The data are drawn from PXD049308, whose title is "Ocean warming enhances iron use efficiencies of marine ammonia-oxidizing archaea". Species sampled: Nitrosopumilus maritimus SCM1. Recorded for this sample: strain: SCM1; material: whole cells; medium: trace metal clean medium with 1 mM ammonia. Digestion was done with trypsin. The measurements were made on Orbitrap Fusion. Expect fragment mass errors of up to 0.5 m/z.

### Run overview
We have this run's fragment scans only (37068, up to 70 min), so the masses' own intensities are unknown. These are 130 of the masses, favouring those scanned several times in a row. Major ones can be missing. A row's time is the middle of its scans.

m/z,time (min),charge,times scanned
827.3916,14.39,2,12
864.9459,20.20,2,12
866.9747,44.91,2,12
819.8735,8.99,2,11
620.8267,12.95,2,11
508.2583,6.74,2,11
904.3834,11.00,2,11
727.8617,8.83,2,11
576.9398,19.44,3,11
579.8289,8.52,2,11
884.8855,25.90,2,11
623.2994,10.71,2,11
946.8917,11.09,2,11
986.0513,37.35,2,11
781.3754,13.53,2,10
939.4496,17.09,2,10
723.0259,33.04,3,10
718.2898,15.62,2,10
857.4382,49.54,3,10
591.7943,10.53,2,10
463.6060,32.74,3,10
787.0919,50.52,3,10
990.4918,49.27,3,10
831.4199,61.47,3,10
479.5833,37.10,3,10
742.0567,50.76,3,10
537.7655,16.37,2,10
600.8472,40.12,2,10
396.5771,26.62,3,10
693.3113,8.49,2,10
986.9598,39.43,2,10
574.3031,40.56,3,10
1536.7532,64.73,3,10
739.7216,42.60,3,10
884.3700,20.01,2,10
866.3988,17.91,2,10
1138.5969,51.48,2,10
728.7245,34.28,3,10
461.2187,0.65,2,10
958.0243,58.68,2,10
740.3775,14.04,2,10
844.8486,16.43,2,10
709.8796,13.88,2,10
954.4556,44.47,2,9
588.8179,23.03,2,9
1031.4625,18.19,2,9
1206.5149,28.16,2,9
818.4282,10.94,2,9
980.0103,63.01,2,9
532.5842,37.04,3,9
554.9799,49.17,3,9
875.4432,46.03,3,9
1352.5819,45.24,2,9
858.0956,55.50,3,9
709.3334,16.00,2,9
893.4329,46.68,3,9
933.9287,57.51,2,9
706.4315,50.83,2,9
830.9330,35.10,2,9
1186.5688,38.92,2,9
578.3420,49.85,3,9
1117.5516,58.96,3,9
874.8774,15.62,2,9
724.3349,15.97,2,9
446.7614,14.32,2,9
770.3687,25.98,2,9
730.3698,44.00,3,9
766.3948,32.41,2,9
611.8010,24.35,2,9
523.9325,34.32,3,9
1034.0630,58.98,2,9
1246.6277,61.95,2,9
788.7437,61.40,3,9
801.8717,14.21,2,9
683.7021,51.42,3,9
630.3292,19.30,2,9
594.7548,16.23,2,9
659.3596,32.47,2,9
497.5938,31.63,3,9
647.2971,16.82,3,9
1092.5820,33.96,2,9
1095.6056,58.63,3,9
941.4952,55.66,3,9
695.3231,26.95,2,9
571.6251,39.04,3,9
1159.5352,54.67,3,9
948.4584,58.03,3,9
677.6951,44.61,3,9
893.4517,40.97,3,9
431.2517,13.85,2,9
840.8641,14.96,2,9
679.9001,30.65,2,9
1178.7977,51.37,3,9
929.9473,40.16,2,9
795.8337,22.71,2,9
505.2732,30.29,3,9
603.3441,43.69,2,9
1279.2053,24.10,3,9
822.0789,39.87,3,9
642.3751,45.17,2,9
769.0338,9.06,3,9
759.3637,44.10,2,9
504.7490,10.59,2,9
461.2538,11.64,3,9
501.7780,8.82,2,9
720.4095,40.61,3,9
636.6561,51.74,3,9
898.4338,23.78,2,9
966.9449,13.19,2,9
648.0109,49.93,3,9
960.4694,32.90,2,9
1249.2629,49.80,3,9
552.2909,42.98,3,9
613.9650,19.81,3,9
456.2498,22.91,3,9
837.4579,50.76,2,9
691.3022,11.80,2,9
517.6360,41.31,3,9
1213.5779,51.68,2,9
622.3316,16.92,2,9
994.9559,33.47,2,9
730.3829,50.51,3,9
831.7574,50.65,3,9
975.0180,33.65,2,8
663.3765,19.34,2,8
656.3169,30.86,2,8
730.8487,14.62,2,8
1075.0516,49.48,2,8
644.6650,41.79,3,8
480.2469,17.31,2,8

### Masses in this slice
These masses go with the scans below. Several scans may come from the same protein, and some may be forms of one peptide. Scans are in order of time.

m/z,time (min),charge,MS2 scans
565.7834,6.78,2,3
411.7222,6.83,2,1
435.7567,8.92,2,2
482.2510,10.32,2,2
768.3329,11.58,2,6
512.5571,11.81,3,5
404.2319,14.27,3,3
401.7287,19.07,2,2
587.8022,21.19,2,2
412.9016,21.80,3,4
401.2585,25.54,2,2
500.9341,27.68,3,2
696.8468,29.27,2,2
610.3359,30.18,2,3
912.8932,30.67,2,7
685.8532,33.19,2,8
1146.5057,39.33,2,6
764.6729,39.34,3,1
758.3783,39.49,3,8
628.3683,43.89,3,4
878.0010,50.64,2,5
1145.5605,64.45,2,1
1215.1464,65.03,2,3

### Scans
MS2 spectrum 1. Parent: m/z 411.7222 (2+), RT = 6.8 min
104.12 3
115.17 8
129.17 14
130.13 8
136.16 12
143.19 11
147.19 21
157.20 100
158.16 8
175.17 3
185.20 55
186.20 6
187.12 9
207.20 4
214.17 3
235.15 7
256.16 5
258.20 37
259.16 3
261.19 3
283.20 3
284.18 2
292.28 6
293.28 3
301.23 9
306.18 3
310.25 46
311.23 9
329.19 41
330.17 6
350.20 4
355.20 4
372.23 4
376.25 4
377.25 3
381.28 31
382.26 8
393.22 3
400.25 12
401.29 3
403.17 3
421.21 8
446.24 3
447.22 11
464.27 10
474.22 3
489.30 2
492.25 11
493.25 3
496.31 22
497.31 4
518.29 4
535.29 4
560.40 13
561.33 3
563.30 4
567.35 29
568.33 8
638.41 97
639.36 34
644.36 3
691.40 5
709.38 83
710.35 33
Assignments: 157.20: a2, 638.41: y6, 709.38: y7, 185.20: b2, 310.25: y2, 639.36: y6 isotope, 710.35: y7 isotope, 381.28: y3, 567.35: y5, 496.31: y4, 147.19: y1, 129.17: y1-H2O, 136.16: immonium Y, 382.26: y3 isotope, 568.33: y5 isotope, 292.28: y2-H2O, 256.16: b3, 691.40: y7-H2O, 497.31: y4 isotope
Possible peptides:
1. LAAADAYK: 99%
Protein: Propanoyl-CoA C-acyltransferase (Nmar_1631, A9A649)

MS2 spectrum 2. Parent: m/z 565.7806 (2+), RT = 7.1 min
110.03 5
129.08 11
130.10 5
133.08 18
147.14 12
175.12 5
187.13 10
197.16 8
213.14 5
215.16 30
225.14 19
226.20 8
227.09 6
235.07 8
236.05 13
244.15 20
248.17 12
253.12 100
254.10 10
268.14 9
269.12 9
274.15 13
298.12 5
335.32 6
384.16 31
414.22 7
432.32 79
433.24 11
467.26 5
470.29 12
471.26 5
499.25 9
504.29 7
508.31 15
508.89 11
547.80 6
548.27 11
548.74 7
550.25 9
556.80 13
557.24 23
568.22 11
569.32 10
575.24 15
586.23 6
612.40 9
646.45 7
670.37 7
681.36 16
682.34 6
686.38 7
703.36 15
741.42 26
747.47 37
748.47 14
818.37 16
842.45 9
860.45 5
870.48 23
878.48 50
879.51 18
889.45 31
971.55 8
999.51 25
Assignments: 253.12: b2, 432.32: y4, 878.48: y8, 747.47: y7, 384.16: b3, 225.14: a2, 879.51: y8 isotope, 681.36: b6-H2O, 508.31: y9^2+, 748.47: y7 isotope, 556.80: parent-H2O^2+, 147.14: y1, 248.17: y2, 433.24: y4 isotope, 129.08: y1-H2O, 568.22: b5-H2O, 235.07: b2-H2O, 646.45: y6, 414.22: y4-H2O, 586.23: b5, 335.32: y3, 467.26: b4-H2O, 110.03: immonium H, 860.45: y8-H2O
Possible peptides:
1. DHMTTIPSTK: 99%
Protein: Propanoyl-CoA C-acyltransferase (Nmar_1631, A9A649)

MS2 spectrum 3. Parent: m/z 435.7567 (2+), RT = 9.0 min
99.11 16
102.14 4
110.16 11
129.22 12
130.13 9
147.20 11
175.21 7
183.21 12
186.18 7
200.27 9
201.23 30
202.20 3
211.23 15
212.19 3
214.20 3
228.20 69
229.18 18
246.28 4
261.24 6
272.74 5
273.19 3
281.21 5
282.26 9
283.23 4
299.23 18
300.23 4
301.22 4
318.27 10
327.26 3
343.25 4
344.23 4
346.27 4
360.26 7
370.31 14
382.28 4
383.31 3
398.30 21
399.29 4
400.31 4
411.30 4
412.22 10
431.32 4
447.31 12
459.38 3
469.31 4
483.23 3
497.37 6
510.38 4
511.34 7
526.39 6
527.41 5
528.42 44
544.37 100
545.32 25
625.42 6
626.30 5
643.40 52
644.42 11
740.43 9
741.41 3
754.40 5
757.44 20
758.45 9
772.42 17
Assignments: 544.37: y5, 228.20: b2, 643.40: y6, 545.32: y5 isotope, 757.44: y7, 299.23: a3, 211.23: b2-NH3, 370.31: y7-H2O^2+, 447.31: y4, 129.22: y1-H2O, 644.42: y6 isotope, 147.20: y1, 200.27: a2, 758.45: y7 isotope, 740.43: y7-NH3, 511.34: b5, 360.26: y3, 526.39: y5-H2O, 272.74: y5^2+, 246.28: y2, 343.25: y3-NH3, 741.41: y7-NH3 isotope, 327.26: b3
Possible peptides:
1. INVPSNVK: 99%
Protein: Histidine kinase (Nmar_0189, A9A1W4)

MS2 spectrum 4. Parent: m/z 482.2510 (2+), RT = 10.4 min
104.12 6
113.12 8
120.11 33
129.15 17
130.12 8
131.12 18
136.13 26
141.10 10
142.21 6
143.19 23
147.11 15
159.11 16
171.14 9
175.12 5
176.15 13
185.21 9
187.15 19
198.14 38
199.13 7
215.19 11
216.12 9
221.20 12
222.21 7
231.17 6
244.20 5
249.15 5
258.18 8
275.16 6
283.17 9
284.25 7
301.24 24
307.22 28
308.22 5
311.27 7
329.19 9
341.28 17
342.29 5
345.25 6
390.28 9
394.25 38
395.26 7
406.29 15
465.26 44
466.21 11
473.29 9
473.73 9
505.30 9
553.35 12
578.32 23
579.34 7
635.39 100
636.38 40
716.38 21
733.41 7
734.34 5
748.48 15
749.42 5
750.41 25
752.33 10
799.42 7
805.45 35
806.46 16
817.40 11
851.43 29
Assignments: 635.39: y6, 465.26: y4, 636.38: y6 isotope, 198.14: b3-H2O, 394.25: y3, 805.45: y8, 307.22: y2, 301.24: a4, 578.32: y5, 131.12: a2, 129.15: y1-H2O, 806.46: y8 isotope, 159.11: b2, 748.48: y7, 147.11: y1, 817.40: b9, 466.21: y4 isotope, 141.10: b2-H2O, 329.19: b4, 473.29: parent-H2O^2+, 216.12: b3, 579.34: y5 isotope, 395.26: y3 isotope, 799.42: b9-H2O, 311.27: b4-H2O, 749.42: y7 isotope
Possible peptides:
1. GTGLGLASC[+57.0215]K: 99%
Protein: Histidine kinase (Nmar_0189, A9A1W4)

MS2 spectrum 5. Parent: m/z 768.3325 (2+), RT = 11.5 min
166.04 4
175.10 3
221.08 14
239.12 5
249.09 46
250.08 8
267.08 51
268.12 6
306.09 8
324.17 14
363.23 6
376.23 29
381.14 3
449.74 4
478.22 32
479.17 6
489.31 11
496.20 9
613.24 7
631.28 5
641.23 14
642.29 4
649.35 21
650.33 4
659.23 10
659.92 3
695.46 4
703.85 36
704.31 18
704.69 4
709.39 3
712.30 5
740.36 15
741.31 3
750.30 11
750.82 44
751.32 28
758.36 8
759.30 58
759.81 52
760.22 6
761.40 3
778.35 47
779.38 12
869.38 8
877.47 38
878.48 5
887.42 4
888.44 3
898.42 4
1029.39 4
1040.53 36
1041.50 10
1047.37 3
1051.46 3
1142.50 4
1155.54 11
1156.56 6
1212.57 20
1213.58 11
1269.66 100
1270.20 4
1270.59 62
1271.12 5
Assignments: 1269.66: y12, 759.30: parent-H2O^2+, 267.08: b2, 778.35: y7, 249.09: b2-H2O, 877.47: y8, 703.85: y13^2+, 1040.53: y9, 478.22: b5-H2O, 376.23: y4, 649.35: y6, 1212.57: y11, 740.36: b7-H2O, 641.23: b6-H2O, 324.17: b3, 779.38: y7 isotope, 1155.54: y10, 1213.58: y11 isotope, 489.31: y5, 1041.50: y9 isotope, 659.23: b6, 496.20: b5, 306.09: b3-H2O, 869.38: b8-H2O, 758.36: b7, 363.23: b4-H2O, 1156.56: y10 isotope, 239.12: a2, 878.48: y8 isotope, 650.33: y6 isotope, 887.42: b8, 1142.50: b10-H2O, 1029.39: b9-H2O, 381.14: b4, 741.31: b7-H2O isotope, 175.10: y1, 1047.37: b9
Possible peptides:
1. EHGGDYVEC[+57.0215]IGSGR: 99%
Protein: Propanoyl-CoA C-acyltransferase (Nmar_1631, A9A649)

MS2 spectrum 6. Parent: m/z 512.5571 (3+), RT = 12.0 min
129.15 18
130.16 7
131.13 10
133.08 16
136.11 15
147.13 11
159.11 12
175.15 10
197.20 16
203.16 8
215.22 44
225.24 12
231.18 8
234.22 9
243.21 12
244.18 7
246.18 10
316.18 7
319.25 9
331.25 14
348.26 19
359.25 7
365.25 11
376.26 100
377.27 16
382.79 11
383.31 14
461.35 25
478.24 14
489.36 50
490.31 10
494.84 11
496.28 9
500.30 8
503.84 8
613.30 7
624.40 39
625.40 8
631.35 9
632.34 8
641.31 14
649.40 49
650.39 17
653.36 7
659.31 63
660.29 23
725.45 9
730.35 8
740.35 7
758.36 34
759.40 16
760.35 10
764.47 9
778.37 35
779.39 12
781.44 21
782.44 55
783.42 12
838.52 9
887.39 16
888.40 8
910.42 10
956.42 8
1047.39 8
The same neutral mass as scan 5, at another charge and at about the same time. Recurring here: scan 5's b7, b8, b9, y1, y4, y5, y6 and y7.
Assignments: 376.26: y4, 659.31: b6, 489.36: y5, 649.40: y6, 215.22: y2-NH3, 778.37: y7, 758.36: b7, 660.29: b6 isotope, 650.39: y6 isotope, 377.27: y4 isotope, 759.40: b7 isotope, 887.39: b8, 136.11: immonium Y, 478.24: b5-H2O, 641.31: b6-H2O, 779.39: y7 isotope, 175.15: y1, 490.31: y5 isotope, 496.28: b5, 319.25: y3, 631.35: y6-H2O or a6, 1047.39: b9, 888.40: b8 isotope, 730.35: a7, 740.35: b7-H2O, 359.25: y4-NH3
Possible peptides:
1. EHGGDYVEC[+57.0215]IGSGR: 99%
Protein: Propanoyl-CoA C-acyltransferase (Nmar_1631, A9A649)

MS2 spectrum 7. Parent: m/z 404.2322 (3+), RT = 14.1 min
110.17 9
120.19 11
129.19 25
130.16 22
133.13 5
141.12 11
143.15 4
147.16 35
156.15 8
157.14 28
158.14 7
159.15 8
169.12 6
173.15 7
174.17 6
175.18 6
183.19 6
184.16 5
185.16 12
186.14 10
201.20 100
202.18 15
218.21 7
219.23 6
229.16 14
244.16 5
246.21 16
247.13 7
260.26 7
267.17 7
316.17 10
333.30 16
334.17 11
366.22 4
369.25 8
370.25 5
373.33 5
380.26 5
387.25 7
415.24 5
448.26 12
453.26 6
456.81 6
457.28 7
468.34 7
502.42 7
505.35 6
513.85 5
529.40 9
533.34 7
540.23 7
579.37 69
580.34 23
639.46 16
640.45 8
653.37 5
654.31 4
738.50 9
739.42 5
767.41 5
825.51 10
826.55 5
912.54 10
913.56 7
Assignments: 147.16: y1, 157.14: a2, 129.19: y1-H2O, 639.46: y5, 185.16: b2, 825.51: y7, 912.54: y8, 110.17: immonium H, 738.50: y6, 369.25: b4-NH3, 640.45: y5 isotope, 502.42: y4, 260.26: y2, 913.56: y8 isotope, 456.81: y8^2+, 373.33: y3, 513.85: y9^2+, 826.55: y7 isotope, 739.42: y6 isotope
Possible peptides:
1. LANSSVHELLK: 99%
Protein: Histidine kinase (Nmar_0189, A9A1W4)

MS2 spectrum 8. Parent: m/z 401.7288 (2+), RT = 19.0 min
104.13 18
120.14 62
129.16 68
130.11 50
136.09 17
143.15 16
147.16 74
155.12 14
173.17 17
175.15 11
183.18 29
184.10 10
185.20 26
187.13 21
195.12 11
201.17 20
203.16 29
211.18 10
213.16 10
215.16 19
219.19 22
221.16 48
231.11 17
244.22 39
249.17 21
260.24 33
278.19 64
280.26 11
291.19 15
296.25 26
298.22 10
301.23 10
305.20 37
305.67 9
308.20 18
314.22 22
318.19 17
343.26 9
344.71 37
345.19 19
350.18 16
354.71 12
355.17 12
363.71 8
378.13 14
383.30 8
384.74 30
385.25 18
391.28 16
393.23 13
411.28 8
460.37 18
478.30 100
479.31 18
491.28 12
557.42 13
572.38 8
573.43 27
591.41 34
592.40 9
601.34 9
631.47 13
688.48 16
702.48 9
Assignments: 478.30: y4, 147.16: y1, 129.16: y1-H2O, 278.19: y2, 344.71: y6^2+, 591.41: y5, 260.24: y2-H2O, 308.20: b3-NH3, 104.13: immonium M, 479.31: y4 isotope, 688.48: y6, 391.28: y3, 195.12: b2-NH3, 592.40: y5 isotope
Possible peptides:
1. NPLSIMK: 99%
Protein: Histidine kinase (Nmar_0189, A9A1W4)

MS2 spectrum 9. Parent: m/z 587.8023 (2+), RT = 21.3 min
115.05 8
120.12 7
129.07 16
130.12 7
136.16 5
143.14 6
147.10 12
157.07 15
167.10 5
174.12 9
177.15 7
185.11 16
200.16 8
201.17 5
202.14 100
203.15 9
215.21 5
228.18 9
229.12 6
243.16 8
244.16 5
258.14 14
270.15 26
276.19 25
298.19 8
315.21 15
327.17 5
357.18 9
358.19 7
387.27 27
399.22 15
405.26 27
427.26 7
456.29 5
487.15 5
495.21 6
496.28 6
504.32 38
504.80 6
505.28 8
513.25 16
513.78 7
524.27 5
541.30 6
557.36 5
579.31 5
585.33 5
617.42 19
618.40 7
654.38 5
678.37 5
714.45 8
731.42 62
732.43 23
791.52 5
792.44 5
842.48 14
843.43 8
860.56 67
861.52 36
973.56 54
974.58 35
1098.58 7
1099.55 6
Assignments: 202.14: b2, 860.56: y7, 731.42: y6, 973.56: y8, 504.32: y4, 861.52: y7 isotope, 974.58: y8 isotope, 405.26: y3, 387.27: y3-H2O, 276.19: y2, 732.43: y6 isotope, 617.42: y5, 129.07: y1-H2O, 185.11: b2-NH3, 315.21: b3, 258.14: y2-H2O, 842.48: y7-H2O, 147.10: y1, 174.12: a2, 298.19: b3-NH3, 714.45: y6-NH3, 427.26: b4-NH3, 618.40: y5 isotope, 541.30: b5-NH3, 654.38: b6-NH3
Possible peptides:
1. SNLENLVEEK: 99%
Protein: Histidine kinase (Nmar_0189, A9A1W4)

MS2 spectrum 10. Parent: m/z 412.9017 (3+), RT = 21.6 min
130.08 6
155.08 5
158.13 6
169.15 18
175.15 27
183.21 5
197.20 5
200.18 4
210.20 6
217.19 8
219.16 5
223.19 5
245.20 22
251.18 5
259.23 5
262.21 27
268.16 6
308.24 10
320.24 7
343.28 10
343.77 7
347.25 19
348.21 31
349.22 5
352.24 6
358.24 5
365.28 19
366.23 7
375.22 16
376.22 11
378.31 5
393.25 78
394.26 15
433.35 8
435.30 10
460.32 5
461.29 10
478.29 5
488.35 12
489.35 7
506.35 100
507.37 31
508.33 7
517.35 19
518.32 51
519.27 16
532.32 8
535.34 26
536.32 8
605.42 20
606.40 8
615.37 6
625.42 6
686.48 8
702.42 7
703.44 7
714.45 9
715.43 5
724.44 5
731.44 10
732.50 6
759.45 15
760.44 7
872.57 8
Assignments: 506.35: y4, 393.25: y3, 348.21: b3-NH3, 507.37: y4 isotope, 262.21: y2, 175.15: y1, 535.34: b5, 245.20: y2-NH3, 605.42: y5, 365.28: b3, 347.25: b3-H2O, 517.35: b5-H2O, 375.22: y3-H2O, 759.45: y7, 394.26: y3 isotope, 488.35: b9^2+ or y4-H2O, 461.29: b4-NH3, 731.44: b7, 714.45: b7-NH3, 606.40: y5 isotope, 536.32: b5 isotope, 872.57: y8, 702.42: y6, 760.44: y7 isotope, 158.13: y1-NH3, 615.37: b6-NH3, 268.16: b5^2+, 210.20: b2-H2O, 732.50: b7 isotope, 183.21: b3^2+, 478.29: b4, 715.43: b7-NH3 isotope, 197.20: y3^2+, 460.32: b4-H2O, 200.18: a2
Possible peptides:
1. QVHIGPVLMSR: 99%
Protein: Propanoyl-CoA C-acyltransferase (Nmar_1631, A9A649)

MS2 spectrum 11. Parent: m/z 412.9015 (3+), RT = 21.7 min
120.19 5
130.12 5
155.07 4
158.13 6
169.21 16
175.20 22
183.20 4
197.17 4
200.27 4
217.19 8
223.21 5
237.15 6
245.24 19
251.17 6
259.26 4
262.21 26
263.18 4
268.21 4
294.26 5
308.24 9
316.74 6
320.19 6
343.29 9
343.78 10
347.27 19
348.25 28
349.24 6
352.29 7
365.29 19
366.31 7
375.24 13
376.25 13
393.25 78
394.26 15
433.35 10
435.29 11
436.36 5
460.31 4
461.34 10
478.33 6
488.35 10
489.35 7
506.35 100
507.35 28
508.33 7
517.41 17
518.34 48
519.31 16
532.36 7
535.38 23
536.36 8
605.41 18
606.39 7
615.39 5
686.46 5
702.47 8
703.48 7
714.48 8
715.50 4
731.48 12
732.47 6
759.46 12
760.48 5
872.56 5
Same precursor as scan 10 and at about the same time. Shared peaks include scan 10's y2, y3, y3^2+, y4, y5, y6, y7 and y8.
Assignments: 506.35: y4, 393.25: y3, 348.25: b3-NH3, 507.35: y4 isotope, 262.21: y2, 535.38: b5, 175.20: y1, 347.27: b3-H2O, 365.29: b3, 605.41: y5, 394.26: y3 isotope, 376.25: y3-NH3, 375.24: y3-H2O, 759.46: y7, 731.48: b7, 461.34: b4-NH3, 488.35: b9^2+ or y4-H2O, 702.47: y6, 536.36: b5 isotope, 714.48: b7-NH3, 606.39: y5 isotope, 158.13: y1-NH3, 478.33: b4, 732.47: b7 isotope, 316.74: b6^2+, 872.56: y8, 760.48: y7 isotope, 615.39: b6-NH3, 460.31: b4-H2O, 197.17: y3^2+, 183.20: b3^2+, 268.21: b5^2+, 715.50: b7-NH3 isotope, 200.27: a2
Possible peptides:
1. QVHIGPVLMSR: 99%
Protein: Propanoyl-CoA C-acyltransferase (Nmar_1631, A9A649)

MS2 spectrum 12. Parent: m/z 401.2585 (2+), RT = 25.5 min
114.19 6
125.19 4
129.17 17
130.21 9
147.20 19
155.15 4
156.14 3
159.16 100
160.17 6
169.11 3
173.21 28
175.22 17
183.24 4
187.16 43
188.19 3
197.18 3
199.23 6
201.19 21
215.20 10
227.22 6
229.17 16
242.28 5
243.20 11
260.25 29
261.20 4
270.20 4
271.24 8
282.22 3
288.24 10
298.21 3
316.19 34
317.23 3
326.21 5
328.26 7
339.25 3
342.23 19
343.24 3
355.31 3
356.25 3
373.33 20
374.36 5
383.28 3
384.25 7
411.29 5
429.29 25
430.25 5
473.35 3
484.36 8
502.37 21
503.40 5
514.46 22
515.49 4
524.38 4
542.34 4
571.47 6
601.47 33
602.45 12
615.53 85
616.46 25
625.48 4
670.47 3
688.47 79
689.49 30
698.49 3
Assignments: 688.47: y6, 601.47: y5, 689.49: y6 isotope, 260.25: y2, 173.21: a2, 429.29: b4, 201.19: b2, 502.37: y4, 373.33: y3, 147.20: y1, 129.17: y1-H2O, 602.45: y5 isotope, 243.20: y2-NH3, 484.36: y4-H2O, 242.28: y2-H2O, 411.29: b4-H2O, 430.25: b4 isotope, 374.36: y3 isotope, 503.40: y4 isotope, 183.24: b2-H2O, 542.34: b5, 524.38: b5-H2O, 356.25: y3-NH3, 355.31: y3-H2O, 670.47: y6-H2O, 282.22: b3-H2O
Possible peptides:
1. LSVELLK: 99%
Protein: Histidine kinase (Nmar_0189, A9A1W4)

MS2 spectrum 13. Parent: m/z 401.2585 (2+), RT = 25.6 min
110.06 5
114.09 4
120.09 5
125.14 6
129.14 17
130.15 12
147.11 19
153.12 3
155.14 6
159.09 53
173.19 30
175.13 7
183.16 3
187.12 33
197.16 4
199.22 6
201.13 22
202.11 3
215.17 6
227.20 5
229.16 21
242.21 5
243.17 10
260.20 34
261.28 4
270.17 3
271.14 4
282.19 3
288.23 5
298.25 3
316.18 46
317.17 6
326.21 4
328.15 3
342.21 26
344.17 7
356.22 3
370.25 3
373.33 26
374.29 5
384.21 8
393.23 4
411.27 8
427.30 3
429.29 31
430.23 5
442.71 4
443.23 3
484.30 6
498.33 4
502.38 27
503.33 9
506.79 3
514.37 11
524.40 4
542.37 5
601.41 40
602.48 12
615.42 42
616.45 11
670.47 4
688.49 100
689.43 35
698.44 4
Same precursor as scan 12 and at about the same time. The peaks in common include scan 12's b4, b5, y1, y2, y3, y4, y5 and y6.
Assignments: 688.49: y6, 601.41: y5, 689.43: y6 isotope, 260.20: y2, 429.29: b4, 173.19: a2, 502.38: y4, 373.33: y3, 201.13: b2, 147.11: y1, 129.14: y1-H2O, 602.48: y5 isotope, 514.37: a5, 243.17: y2-NH3, 503.33: y4 isotope, 411.27: b4-H2O, 484.30: y4-H2O, 430.23: b4 isotope, 542.37: b5, 242.21: y2-H2O, 374.29: y3 isotope, 670.47: y6-H2O, 524.40: b5-H2O, 183.16: b2-H2O, 282.19: b3-H2O
Possible peptides:
1. LSVELLK: 99%
Protein: Histidine kinase (Nmar_0189, A9A1W4)

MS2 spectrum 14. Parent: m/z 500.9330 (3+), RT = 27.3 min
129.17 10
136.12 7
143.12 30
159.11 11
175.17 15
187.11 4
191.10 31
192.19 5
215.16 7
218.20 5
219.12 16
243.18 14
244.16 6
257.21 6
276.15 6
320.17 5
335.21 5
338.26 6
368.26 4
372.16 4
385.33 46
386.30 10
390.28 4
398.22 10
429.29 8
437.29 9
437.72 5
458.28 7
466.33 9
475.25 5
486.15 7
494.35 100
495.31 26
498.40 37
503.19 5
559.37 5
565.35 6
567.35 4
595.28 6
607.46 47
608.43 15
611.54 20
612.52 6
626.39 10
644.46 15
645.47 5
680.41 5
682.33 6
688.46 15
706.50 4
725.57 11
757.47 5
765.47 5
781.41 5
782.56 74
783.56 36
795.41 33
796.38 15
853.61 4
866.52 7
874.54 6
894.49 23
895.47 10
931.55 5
Assignments: 494.35: y4, 607.46: y5, 795.41: b7, 495.31: y4 isotope, 894.49: b8, 219.12: y3^2+, 175.17: y1, 608.43: y5 isotope, 796.38: b7 isotope, 895.47: b8 isotope, 398.22: b7^2+, 466.33: b4, 437.29: y3, 136.12: immonium Y, 565.35: b5, 257.21: y2-NH3, 338.26: b3, 320.17: b3-H2O, 680.41: b6, 706.50: y6
Possible peptides:
1. ISHQVDDVLGYVR: 99%
Protein: Histidine kinase (Nmar_0189, A9A1W4)

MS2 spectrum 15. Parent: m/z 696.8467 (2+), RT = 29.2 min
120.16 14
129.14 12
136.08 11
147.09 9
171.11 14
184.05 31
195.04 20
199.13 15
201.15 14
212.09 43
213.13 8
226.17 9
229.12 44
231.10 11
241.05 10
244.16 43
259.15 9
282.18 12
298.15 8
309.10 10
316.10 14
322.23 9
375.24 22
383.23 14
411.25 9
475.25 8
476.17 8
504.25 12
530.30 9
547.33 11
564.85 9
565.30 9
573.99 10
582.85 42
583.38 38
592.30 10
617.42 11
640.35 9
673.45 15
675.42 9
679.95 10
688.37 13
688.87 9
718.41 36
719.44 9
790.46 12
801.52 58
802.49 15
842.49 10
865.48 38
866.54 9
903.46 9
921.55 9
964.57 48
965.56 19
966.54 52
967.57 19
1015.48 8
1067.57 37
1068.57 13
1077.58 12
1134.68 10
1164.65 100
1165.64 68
Assignments: 1164.65: y10, 1165.64: y10 isotope, 966.54: y8, 229.12: b2, 212.09: b2-NH3, 244.16: y2, 582.85: y10^2+, 865.48: y7, 1067.57: y9, 718.41: y6, 375.24: y3, 967.57: y8 isotope, 120.16: immonium F, 201.15: a2, 1068.57: y9 isotope, 504.25: y4, 129.14: y1-H2O, 617.42: y5, 309.10: b3-NH3, 675.42: b6, 719.44: y6 isotope, 226.17: y2-H2O, 866.54: y7 isotope, 147.09: y1, 298.15: a3
Possible peptides:
1. NNPTTFTIEMPK: 99%
Protein: Histidine kinase (Nmar_0189, A9A1W4)

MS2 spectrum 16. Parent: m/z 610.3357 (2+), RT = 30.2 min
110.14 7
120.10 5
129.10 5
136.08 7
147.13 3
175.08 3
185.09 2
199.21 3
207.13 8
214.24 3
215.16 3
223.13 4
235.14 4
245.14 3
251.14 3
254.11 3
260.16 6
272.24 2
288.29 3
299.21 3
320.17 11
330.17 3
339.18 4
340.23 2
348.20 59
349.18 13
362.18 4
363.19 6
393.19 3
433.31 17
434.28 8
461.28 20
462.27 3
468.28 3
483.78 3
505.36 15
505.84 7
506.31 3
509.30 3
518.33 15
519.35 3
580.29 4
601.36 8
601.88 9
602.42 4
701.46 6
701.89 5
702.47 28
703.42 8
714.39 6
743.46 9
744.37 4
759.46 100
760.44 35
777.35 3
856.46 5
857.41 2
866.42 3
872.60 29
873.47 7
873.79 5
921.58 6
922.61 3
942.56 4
Relative to scan 11, the neutral mass is about 17.03 Da lighter. Recurring here: scan 11's y1, y3, y4, y6, y7 and y8. Shifted by that mass: scan 11's b3 to 348.20, b4 to 461.28, b5 to 518.33, b7 to 714.39.
Assignments: 759.46: y7, 348.20: b3, 760.44: y7 isotope, 872.60: y8, 702.47: y6, 461.28: b4, 433.31: a4, 518.33: b5, 505.36: y9^2+, 320.17: a3, 703.42: y6 isotope, 601.36: parent-H2O^2+, 873.47: y8 isotope, 110.14: immonium H, 714.39: b7, 393.19: y3, 506.31: y4, 519.35: b5 isotope, 462.27: b4 isotope, 175.08: y1, 245.14: y2-NH3, 330.17: b3-H2O
Possible peptides:
1. [-17.0265]-QVHIGPVLMSR: 99%
Protein: Propanoyl-CoA C-acyltransferase (Nmar_1631, A9A649)

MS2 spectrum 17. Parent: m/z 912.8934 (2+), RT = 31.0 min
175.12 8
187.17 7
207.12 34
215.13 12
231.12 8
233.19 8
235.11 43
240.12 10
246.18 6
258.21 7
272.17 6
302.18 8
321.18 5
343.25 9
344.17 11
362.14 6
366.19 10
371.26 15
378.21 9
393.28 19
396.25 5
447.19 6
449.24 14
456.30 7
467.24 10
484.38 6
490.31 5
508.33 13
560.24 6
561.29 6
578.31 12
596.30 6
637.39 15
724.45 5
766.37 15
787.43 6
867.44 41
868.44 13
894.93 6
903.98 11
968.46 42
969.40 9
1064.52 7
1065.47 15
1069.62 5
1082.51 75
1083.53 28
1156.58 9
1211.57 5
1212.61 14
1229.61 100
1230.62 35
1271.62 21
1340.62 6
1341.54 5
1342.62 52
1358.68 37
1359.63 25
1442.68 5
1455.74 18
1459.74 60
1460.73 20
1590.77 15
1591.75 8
Assignments: 1229.61: y10, 1082.51: y9, 1459.74: y12, 235.11: b2, 968.46: y8, 867.44: y7, 1358.68: y11, 1230.62: y10 isotope, 207.12: a2, 1083.53: y9 isotope, 1359.63: y11 isotope, 1460.73: y12 isotope, 393.28: y3, 637.39: y5, 1065.47: y9-NH3, 1590.77: y13, 766.37: y6, 449.24: b4-H2O, 1212.61: y10-NH3, 508.33: y4, 868.44: y7 isotope, 578.31: b5-H2O, 903.98: parent-H2O^2+, 467.24: b4, 366.19: b3, 969.40: y8 isotope, 175.12: y1, 1591.75: y13 isotope, 1064.52: y9-H2O, 246.18: y2, 596.30: b5, 1340.62: y11-H2O, 1211.57: y10-H2O, 1442.68: y12-NH3, 490.31: y4-H2O
Possible peptides:
1. AYMTEFNTTEEDFAR: 99%
Protein: Propanoyl-CoA C-acyltransferase (Nmar_1631, A9A649)

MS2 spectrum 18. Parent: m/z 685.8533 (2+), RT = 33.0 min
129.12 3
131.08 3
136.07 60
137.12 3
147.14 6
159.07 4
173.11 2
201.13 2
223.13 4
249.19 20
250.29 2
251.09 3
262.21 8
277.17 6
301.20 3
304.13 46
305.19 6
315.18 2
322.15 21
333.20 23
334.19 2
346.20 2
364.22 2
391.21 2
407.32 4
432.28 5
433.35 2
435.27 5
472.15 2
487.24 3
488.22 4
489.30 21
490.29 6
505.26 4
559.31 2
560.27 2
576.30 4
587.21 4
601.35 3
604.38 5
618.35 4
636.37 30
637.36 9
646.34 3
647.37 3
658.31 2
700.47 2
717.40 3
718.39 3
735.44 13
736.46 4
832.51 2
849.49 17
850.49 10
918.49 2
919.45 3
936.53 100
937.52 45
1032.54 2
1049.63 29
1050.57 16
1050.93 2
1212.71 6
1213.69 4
Assignments: 936.53: y9, 136.07: immonium Y, 304.13: b3-H2O, 937.52: y9 isotope, 636.37: y6 or b6, 1049.63: y10, 333.20: y3, 489.30: y5, 322.15: b3, 849.49: y8, 1050.57: y10 isotope, 735.44: y7 or b7, 850.49: y8 isotope, 262.21: y2, 490.29: y5 isotope, 1212.71: y11, 147.14: y1, 435.27: b4, 432.28: y4, 159.07: b2, 505.26: b5-NH3, 1213.69: y11 isotope, 407.32: a4, 129.12: y1-H2O, 131.08: a2, 919.45: y9-NH3, 1032.54: y10-NH3, 918.49: y9-H2O, 315.18: y3-H2O, 433.35: y4 isotope
Possible peptides:
1. ASYISNVFGVADK: 99%
Protein: Propanoyl-CoA C-acyltransferase (Nmar_1631, A9A649)

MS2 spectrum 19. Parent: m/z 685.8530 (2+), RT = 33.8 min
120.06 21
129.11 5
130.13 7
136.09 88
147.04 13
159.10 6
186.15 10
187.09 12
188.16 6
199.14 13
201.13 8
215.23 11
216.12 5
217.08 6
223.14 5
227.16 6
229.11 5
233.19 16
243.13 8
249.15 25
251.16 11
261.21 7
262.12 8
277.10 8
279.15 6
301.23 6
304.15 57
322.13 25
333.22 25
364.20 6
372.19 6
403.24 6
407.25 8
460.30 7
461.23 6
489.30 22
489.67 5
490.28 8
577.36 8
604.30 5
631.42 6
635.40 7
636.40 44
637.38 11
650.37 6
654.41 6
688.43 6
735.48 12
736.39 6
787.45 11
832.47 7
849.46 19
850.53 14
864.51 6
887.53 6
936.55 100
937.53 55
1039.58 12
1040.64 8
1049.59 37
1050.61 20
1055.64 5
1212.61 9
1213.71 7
Same precursor as scan 18. The peaks in common include scan 18's y1, y2, y3, y5, y8, y9, y10 and y11.
Assignments: 936.55: y9, 136.09: immonium Y, 304.15: b3-H2O, 937.53: y9 isotope, 636.40: y6, 1049.59: y10, 333.22: y3, 322.13: b3, 489.30: y5, 120.06: immonium F, 1050.61: y10 isotope, 849.46: y8, 147.04: y1, 735.48: y7, 637.38: y6 isotope, 1212.61: y11, 407.25: a4, 262.12: y2, 130.13: y1-NH3, 832.47: y8-NH3, 1213.71: y11 isotope, 159.10: b2, 736.39: y7 isotope, 650.37: y12^2+, 864.51: b8-H2O, 129.11: y1-H2O
Possible peptides:
1. ASYISNVFGVADK: 99%
Protein: Propanoyl-CoA C-acyltransferase (Nmar_1631, A9A649)

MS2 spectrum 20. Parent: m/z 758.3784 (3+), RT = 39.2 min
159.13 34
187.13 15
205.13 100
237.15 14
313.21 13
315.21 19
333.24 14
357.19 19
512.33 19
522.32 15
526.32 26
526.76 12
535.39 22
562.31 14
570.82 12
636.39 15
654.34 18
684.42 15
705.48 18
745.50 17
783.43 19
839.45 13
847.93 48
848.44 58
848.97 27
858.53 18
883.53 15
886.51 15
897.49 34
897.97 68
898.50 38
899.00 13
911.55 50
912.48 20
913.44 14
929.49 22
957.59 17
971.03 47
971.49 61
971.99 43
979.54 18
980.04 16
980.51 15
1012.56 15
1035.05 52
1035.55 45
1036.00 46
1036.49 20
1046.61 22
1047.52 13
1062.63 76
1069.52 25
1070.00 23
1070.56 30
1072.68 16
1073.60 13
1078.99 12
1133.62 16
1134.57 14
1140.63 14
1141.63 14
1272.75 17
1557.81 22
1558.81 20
Assignments: 205.13: y2, 1035.05: b20^2+, 911.55: b9, 847.93: b17^2+, 971.03: b19^2+, 897.49: b18^2+, 526.32: b11-H2O^2+, 1069.52: b11, 535.39: b11^2+, 1046.61: y9, 1557.81: b16, 1558.81: b16 isotope, 912.48: b9 isotope, 315.21: y3-H2O, 783.43: b7, 1133.62: y10, 1012.56: b10, 636.39: b6, 522.32: b5, 886.51: y8, 883.53: a9, 187.13: y2-H2O, 333.24: y3, 1140.63: b12, 1047.52: y9 isotope, 570.82: b12^2+, 1078.99: b21^2+
Possible peptides:
1. IGLTHNFGATGASC[+57.0215]AVHVFQSV: 99%
Protein: Propanoyl-CoA C-acyltransferase (Nmar_1631, A9A649)

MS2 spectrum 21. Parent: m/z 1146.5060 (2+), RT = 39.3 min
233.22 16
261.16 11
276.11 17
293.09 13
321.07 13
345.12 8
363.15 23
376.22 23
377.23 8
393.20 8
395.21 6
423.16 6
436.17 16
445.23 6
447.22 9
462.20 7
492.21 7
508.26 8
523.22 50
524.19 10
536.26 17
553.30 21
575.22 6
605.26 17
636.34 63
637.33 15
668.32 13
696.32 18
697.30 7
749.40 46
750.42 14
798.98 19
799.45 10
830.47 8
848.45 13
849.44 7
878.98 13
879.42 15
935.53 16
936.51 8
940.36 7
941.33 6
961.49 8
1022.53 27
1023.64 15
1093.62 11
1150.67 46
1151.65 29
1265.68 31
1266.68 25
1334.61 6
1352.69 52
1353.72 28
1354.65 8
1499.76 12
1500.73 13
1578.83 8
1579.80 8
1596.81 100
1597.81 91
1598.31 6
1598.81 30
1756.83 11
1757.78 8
Assignments: 1596.81: y15, 1597.81: y15 isotope, 636.34: y5, 1352.69: y13, 523.22: y4, 1150.67: y11, 749.40: y6, 1265.68: y12, 1151.65: y11 isotope, 1353.72: y13 isotope, 1022.53: y9, 1266.68: y12 isotope, 376.22: b3, 363.15: y3, 798.98: y15^2+, 696.32: b5, 536.26: b4, 276.11: y2, 935.53: y8, 233.22: a2, 637.33: y5 isotope, 1023.64: y9 isotope, 1500.73: y14 isotope, 668.32: a5, 848.45: y7, 878.98: y16^2+, 1499.76: y14, 1093.62: y10, 261.16: b2, 1756.83: y16, 524.19: y4 isotope, 1579.80: y15-NH3, 936.51: y8 isotope, 345.12: y3-H2O, 508.26: a4, 830.47: y7-H2O, 377.23: b3 isotope, 1578.83: y15-H2O, 1757.78: y16 isotope, 940.36: b7, 849.44: y7 isotope, 697.30: b5 isotope, 1334.61: y13-H2O
Possible peptides:
1. LFDC[+57.0215]C[+57.0215]PFSDGASSVILC[+57.0215]SEK: 99%
Protein: Propanoyl-CoA C-acyltransferase (Nmar_1631, A9A649)

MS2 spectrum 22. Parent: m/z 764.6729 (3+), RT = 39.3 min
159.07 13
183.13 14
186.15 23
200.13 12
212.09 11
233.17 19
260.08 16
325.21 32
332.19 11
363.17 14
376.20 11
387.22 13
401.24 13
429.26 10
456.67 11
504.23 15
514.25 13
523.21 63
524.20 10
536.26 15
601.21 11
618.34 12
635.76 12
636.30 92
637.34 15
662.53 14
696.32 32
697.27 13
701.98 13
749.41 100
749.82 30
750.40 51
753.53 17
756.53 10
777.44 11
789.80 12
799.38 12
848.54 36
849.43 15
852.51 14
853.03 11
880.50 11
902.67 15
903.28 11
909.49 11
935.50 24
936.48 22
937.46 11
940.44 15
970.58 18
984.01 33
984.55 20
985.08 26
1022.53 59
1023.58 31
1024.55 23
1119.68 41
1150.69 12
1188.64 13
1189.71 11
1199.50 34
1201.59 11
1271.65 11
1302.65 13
The same neutral mass as scan 21, in a different charge state and at about the same time. Shared peaks include scan 21's y4, y5, y6, y7, y8, y9, y11 and y15^2+.
Assignments: 749.41: y6, 636.30: y5, 523.21: y4, 1022.53: y9, 848.54: y7, 1199.50: b10, 696.32: b5, 1023.58: y9 isotope, 935.50: y8, 233.17: a2, 940.44: b7, 637.34: y5 isotope, 536.26: b4, 849.43: y7 isotope, 363.17: y3, 697.27: b5 isotope, 1150.69: y11, 635.76: b11^2+, 799.38: y15^2+, 618.34: y5-H2O, 376.20: b3, 524.20: y4 isotope
Possible peptides:
1. LFDC[+57.0215]C[+57.0215]PFSDGASSVILC[+57.0215]SEK: 99%
Protein: Propanoyl-CoA C-acyltransferase (Nmar_1631, A9A649)

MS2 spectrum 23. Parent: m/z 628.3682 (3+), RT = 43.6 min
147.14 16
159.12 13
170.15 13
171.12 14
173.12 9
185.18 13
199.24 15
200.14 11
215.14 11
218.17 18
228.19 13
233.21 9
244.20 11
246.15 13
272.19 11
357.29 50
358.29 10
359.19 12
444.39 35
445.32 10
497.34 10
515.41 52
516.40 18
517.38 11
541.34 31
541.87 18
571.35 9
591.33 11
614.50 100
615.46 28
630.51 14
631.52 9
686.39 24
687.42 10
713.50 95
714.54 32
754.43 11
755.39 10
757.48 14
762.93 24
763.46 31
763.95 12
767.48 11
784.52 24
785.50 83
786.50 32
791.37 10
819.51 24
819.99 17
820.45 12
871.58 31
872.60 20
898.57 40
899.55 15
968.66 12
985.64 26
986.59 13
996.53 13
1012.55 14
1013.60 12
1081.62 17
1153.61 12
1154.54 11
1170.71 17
Assignments: 614.50: y6, 713.50: y7, 785.50: b7, 515.41: y5, 357.29: y3, 898.57: b8, 444.39: y4, 786.50: b7 isotope, 871.58: y9, 615.46: y6 isotope, 985.64: y10, 686.39: b6, 784.52: y8, 872.60: y9 isotope, 516.40: y5 isotope, 1170.71: b11, 1081.62: b10-H2O or y11-NH3, 147.14: y1, 899.55: b8 isotope, 757.48: a7, 1012.55: b9, 986.59: y10 isotope, 767.48: b7-H2O or y8-NH3, 687.42: b6 isotope, 497.34: y5-H2O, 445.32: y4 isotope, 358.29: y3 isotope, 571.35: b5
Possible peptides:
1. KITIDDVLNSAVVASPLK: 99%
Protein: Propanoyl-CoA C-acyltransferase (Nmar_1631, A9A649)

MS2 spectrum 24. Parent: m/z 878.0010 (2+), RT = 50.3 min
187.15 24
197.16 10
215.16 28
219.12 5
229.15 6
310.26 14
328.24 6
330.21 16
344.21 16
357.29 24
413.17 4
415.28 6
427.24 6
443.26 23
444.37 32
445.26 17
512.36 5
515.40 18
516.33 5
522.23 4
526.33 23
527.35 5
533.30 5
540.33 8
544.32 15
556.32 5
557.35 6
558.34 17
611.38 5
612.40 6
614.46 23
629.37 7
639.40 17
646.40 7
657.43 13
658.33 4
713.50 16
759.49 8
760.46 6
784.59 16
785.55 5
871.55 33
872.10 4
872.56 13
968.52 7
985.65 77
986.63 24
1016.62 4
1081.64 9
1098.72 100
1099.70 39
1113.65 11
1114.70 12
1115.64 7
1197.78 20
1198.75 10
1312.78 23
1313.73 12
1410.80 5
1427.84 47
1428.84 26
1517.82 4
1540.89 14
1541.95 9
Against scan 23, this peptide measures about 128.10 Da lighter. Shared peaks include that scan's y3, y4, y5, y6, y7, y8, y9 and y10. Moved by the same mass: that scan's b5 to 443.26 (b4 here), b6 to 558.34 (b5 here), b7 to 657.43 (b6 here).
Assignments: 1098.72: y11, 985.65: y10, 1427.84: y14, 1099.70: y11 isotope, 871.55: y9, 444.37: y4, 215.16: b2, 1428.84: y14 isotope, 357.29: y3, 986.63: y10 isotope, 187.15: a2, 1312.78: y13, 614.46: y6, 443.26: b4, 1197.78: y12, 515.40: y5, 558.34: b5, 639.40: b6-H2O, 784.59: y8, 713.50: y7, 1540.89: y15, 310.26: b3-H2O, 657.43: b6, 1313.73: y13 isotope, 1113.65: a11, 1198.75: y12 isotope, 197.16: b2-H2O, 1541.95: y15 isotope, 1081.64: y11-NH3, 540.33: b5-H2O, 968.52: y10-NH3, 629.37: a6, 328.24: b3, 415.28: a4, 516.33: y5 isotope, 1410.80: y14-NH3, 785.55: y8 isotope, 658.33: b6 isotope
Possible peptides:
1. ITIDDVLNSAVVASPLK: 99%
Protein: Propanoyl-CoA C-acyltransferase (Nmar_1631, A9A649)

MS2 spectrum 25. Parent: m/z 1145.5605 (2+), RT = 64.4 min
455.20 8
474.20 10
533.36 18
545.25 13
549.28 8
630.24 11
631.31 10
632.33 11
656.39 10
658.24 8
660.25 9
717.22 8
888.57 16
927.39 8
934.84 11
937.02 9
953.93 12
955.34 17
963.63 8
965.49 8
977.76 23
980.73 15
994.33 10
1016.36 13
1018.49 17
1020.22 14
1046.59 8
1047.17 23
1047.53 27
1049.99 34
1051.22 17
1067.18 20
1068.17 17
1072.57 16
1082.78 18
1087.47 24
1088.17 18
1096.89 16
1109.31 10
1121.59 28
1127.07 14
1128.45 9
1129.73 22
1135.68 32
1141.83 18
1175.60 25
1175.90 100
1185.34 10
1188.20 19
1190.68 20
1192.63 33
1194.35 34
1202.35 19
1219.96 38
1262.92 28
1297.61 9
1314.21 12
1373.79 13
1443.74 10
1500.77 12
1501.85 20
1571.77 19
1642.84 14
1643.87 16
Assignments: 1571.77: y14, 533.36: y5, 1018.49: y9, 1643.87: y15 isotope, 1642.84: y15, 1500.77: y13, 632.33: y6, 630.24: b6-H2O, 1443.74: y12, 994.33: b10, 549.28: b5
Possible peptides:
1. EAYANVAAGFYDC[+57.0215]LLVTGVEK: 90%
Protein: Propanoyl-CoA C-acyltransferase (Nmar_1631, A9A649)

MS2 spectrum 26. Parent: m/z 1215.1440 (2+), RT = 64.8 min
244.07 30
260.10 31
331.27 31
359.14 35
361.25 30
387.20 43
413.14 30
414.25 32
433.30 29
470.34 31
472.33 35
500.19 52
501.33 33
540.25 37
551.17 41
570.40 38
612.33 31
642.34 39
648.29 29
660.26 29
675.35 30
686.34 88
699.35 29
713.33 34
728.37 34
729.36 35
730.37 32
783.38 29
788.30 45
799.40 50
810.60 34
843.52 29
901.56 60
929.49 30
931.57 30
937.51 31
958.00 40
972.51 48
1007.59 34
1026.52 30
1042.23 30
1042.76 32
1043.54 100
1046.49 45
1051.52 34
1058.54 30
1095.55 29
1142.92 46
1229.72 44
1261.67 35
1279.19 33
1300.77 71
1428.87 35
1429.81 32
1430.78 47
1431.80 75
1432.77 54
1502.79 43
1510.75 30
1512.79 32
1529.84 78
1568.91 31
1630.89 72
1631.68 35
Assignments: 1043.54: y11, 686.34: b7, 1529.84: y16, 1630.89: y17, 1300.77: y14, 901.56: y9, 500.19: b5, 799.40: b8, 972.51: y10, 788.30: y8, 1229.72: y13, 387.20: b4, 472.33: a5, 1428.87: y15, 501.33: y5, 1429.81: y15 isotope, 331.27: y3, 244.07: y2, 1510.75: b16-H2O, 1026.52: y11-NH3
Possible peptides:
1. LADSIADITTQASVAAIESAGISPK: 99%
Protein: Propanoyl-CoA C-acyltransferase (Nmar_1631, A9A649)

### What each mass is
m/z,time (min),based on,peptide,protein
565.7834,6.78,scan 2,DHMTTIPSTK,Propanoyl-CoA C-acyltransferase (A9A649)
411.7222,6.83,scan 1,LAAADAYK,Propanoyl-CoA C-acyltransferase (A9A649)
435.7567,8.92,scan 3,INVPSNVK,Histidine kinase (A9A1W4)
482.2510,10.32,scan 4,GTGLGLASC[+57.0215]K,Histidine kinase (A9A1W4)
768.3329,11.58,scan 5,EHGGDYVEC[+57.0215]IGSGR,Propanoyl-CoA C-acyltransferase (A9A649)
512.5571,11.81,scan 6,EHGGDYVEC[+57.0215]IGSGR,Propanoyl-CoA C-acyltransferase (A9A649)
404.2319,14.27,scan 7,LANSSVHELLK,Histidine kinase (A9A1W4)
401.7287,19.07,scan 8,NPLSIMK,Histidine kinase (A9A1W4)
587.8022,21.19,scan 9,SNLENLVEEK,Histidine kinase (A9A1W4)
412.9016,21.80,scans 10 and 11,QVHIGPVLMSR,Propanoyl-CoA C-acyltransferase (A9A649)
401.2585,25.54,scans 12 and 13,LSVELLK,Histidine kinase (A9A1W4)
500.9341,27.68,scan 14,ISHQVDDVLGYVR,Histidine kinase (A9A1W4)
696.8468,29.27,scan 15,NNPTTFTIEMPK,Histidine kinase (A9A1W4)
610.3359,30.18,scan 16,[-17.0265]-QVHIGPVLMSR,Propanoyl-CoA C-acyltransferase (A9A649)
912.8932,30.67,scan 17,AYMTEFNTTEEDFAR,Propanoyl-CoA C-acyltransferase (A9A649)
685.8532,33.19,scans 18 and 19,ASYISNVFGVADK,Propanoyl-CoA C-acyltransferase (A9A649)
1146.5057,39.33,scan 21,LFDC[+57.0215]C[+57.0215]PFSDGASSVILC[+57.0215]SEK,Propanoyl-CoA C-acyltransferase (A9A649)
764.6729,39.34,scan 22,LFDC[+57.0215]C[+57.0215]PFSDGASSVILC[+57.0215]SEK,Propanoyl-CoA C-acyltransferase (A9A649)
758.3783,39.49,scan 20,IGLTHNFGATGASC[+57.0215]AVHVFQSV,Propanoyl-CoA C-acyltransferase (A9A649)
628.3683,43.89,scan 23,KITIDDVLNSAVVASPLK,Propanoyl-CoA C-acyltransferase (A9A649)
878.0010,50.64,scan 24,ITIDDVLNSAVVASPLK,Propanoyl-CoA C-acyltransferase (A9A649)
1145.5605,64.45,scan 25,EAYANVAAGFYDC[+57.0215]LLVTGVEK,Propanoyl-CoA C-acyltransferase (A9A649)
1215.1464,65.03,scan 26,LADSIADITTQASVAAIESAGISPK,Propanoyl-CoA C-acyltransferase (A9A649)

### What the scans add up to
- Scans 1, 2, 5, 6, 10, 11, 16, 17, 18, 19, 20, 21, 22, 23, 24, 25 and 26: 12 peptides of Propanoyl-CoA C-acyltransferase (Nmar_1631, A9A649). These scans cover residues 20-44, 48-71, 95-115, 154-168, 188-225, 229-242, 253-270 and 366-387 of its 387 residues.
- Scans 3, 4, 7, 8, 9, 12, 13, 14 and 15: 8 peptides of Histidine kinase (Nmar_0189, A9A1W4). These scans cover residues 358-367, 393-406, 433-445, 451-461, 467-474, 554-563 and 577-588 of its 598 residues.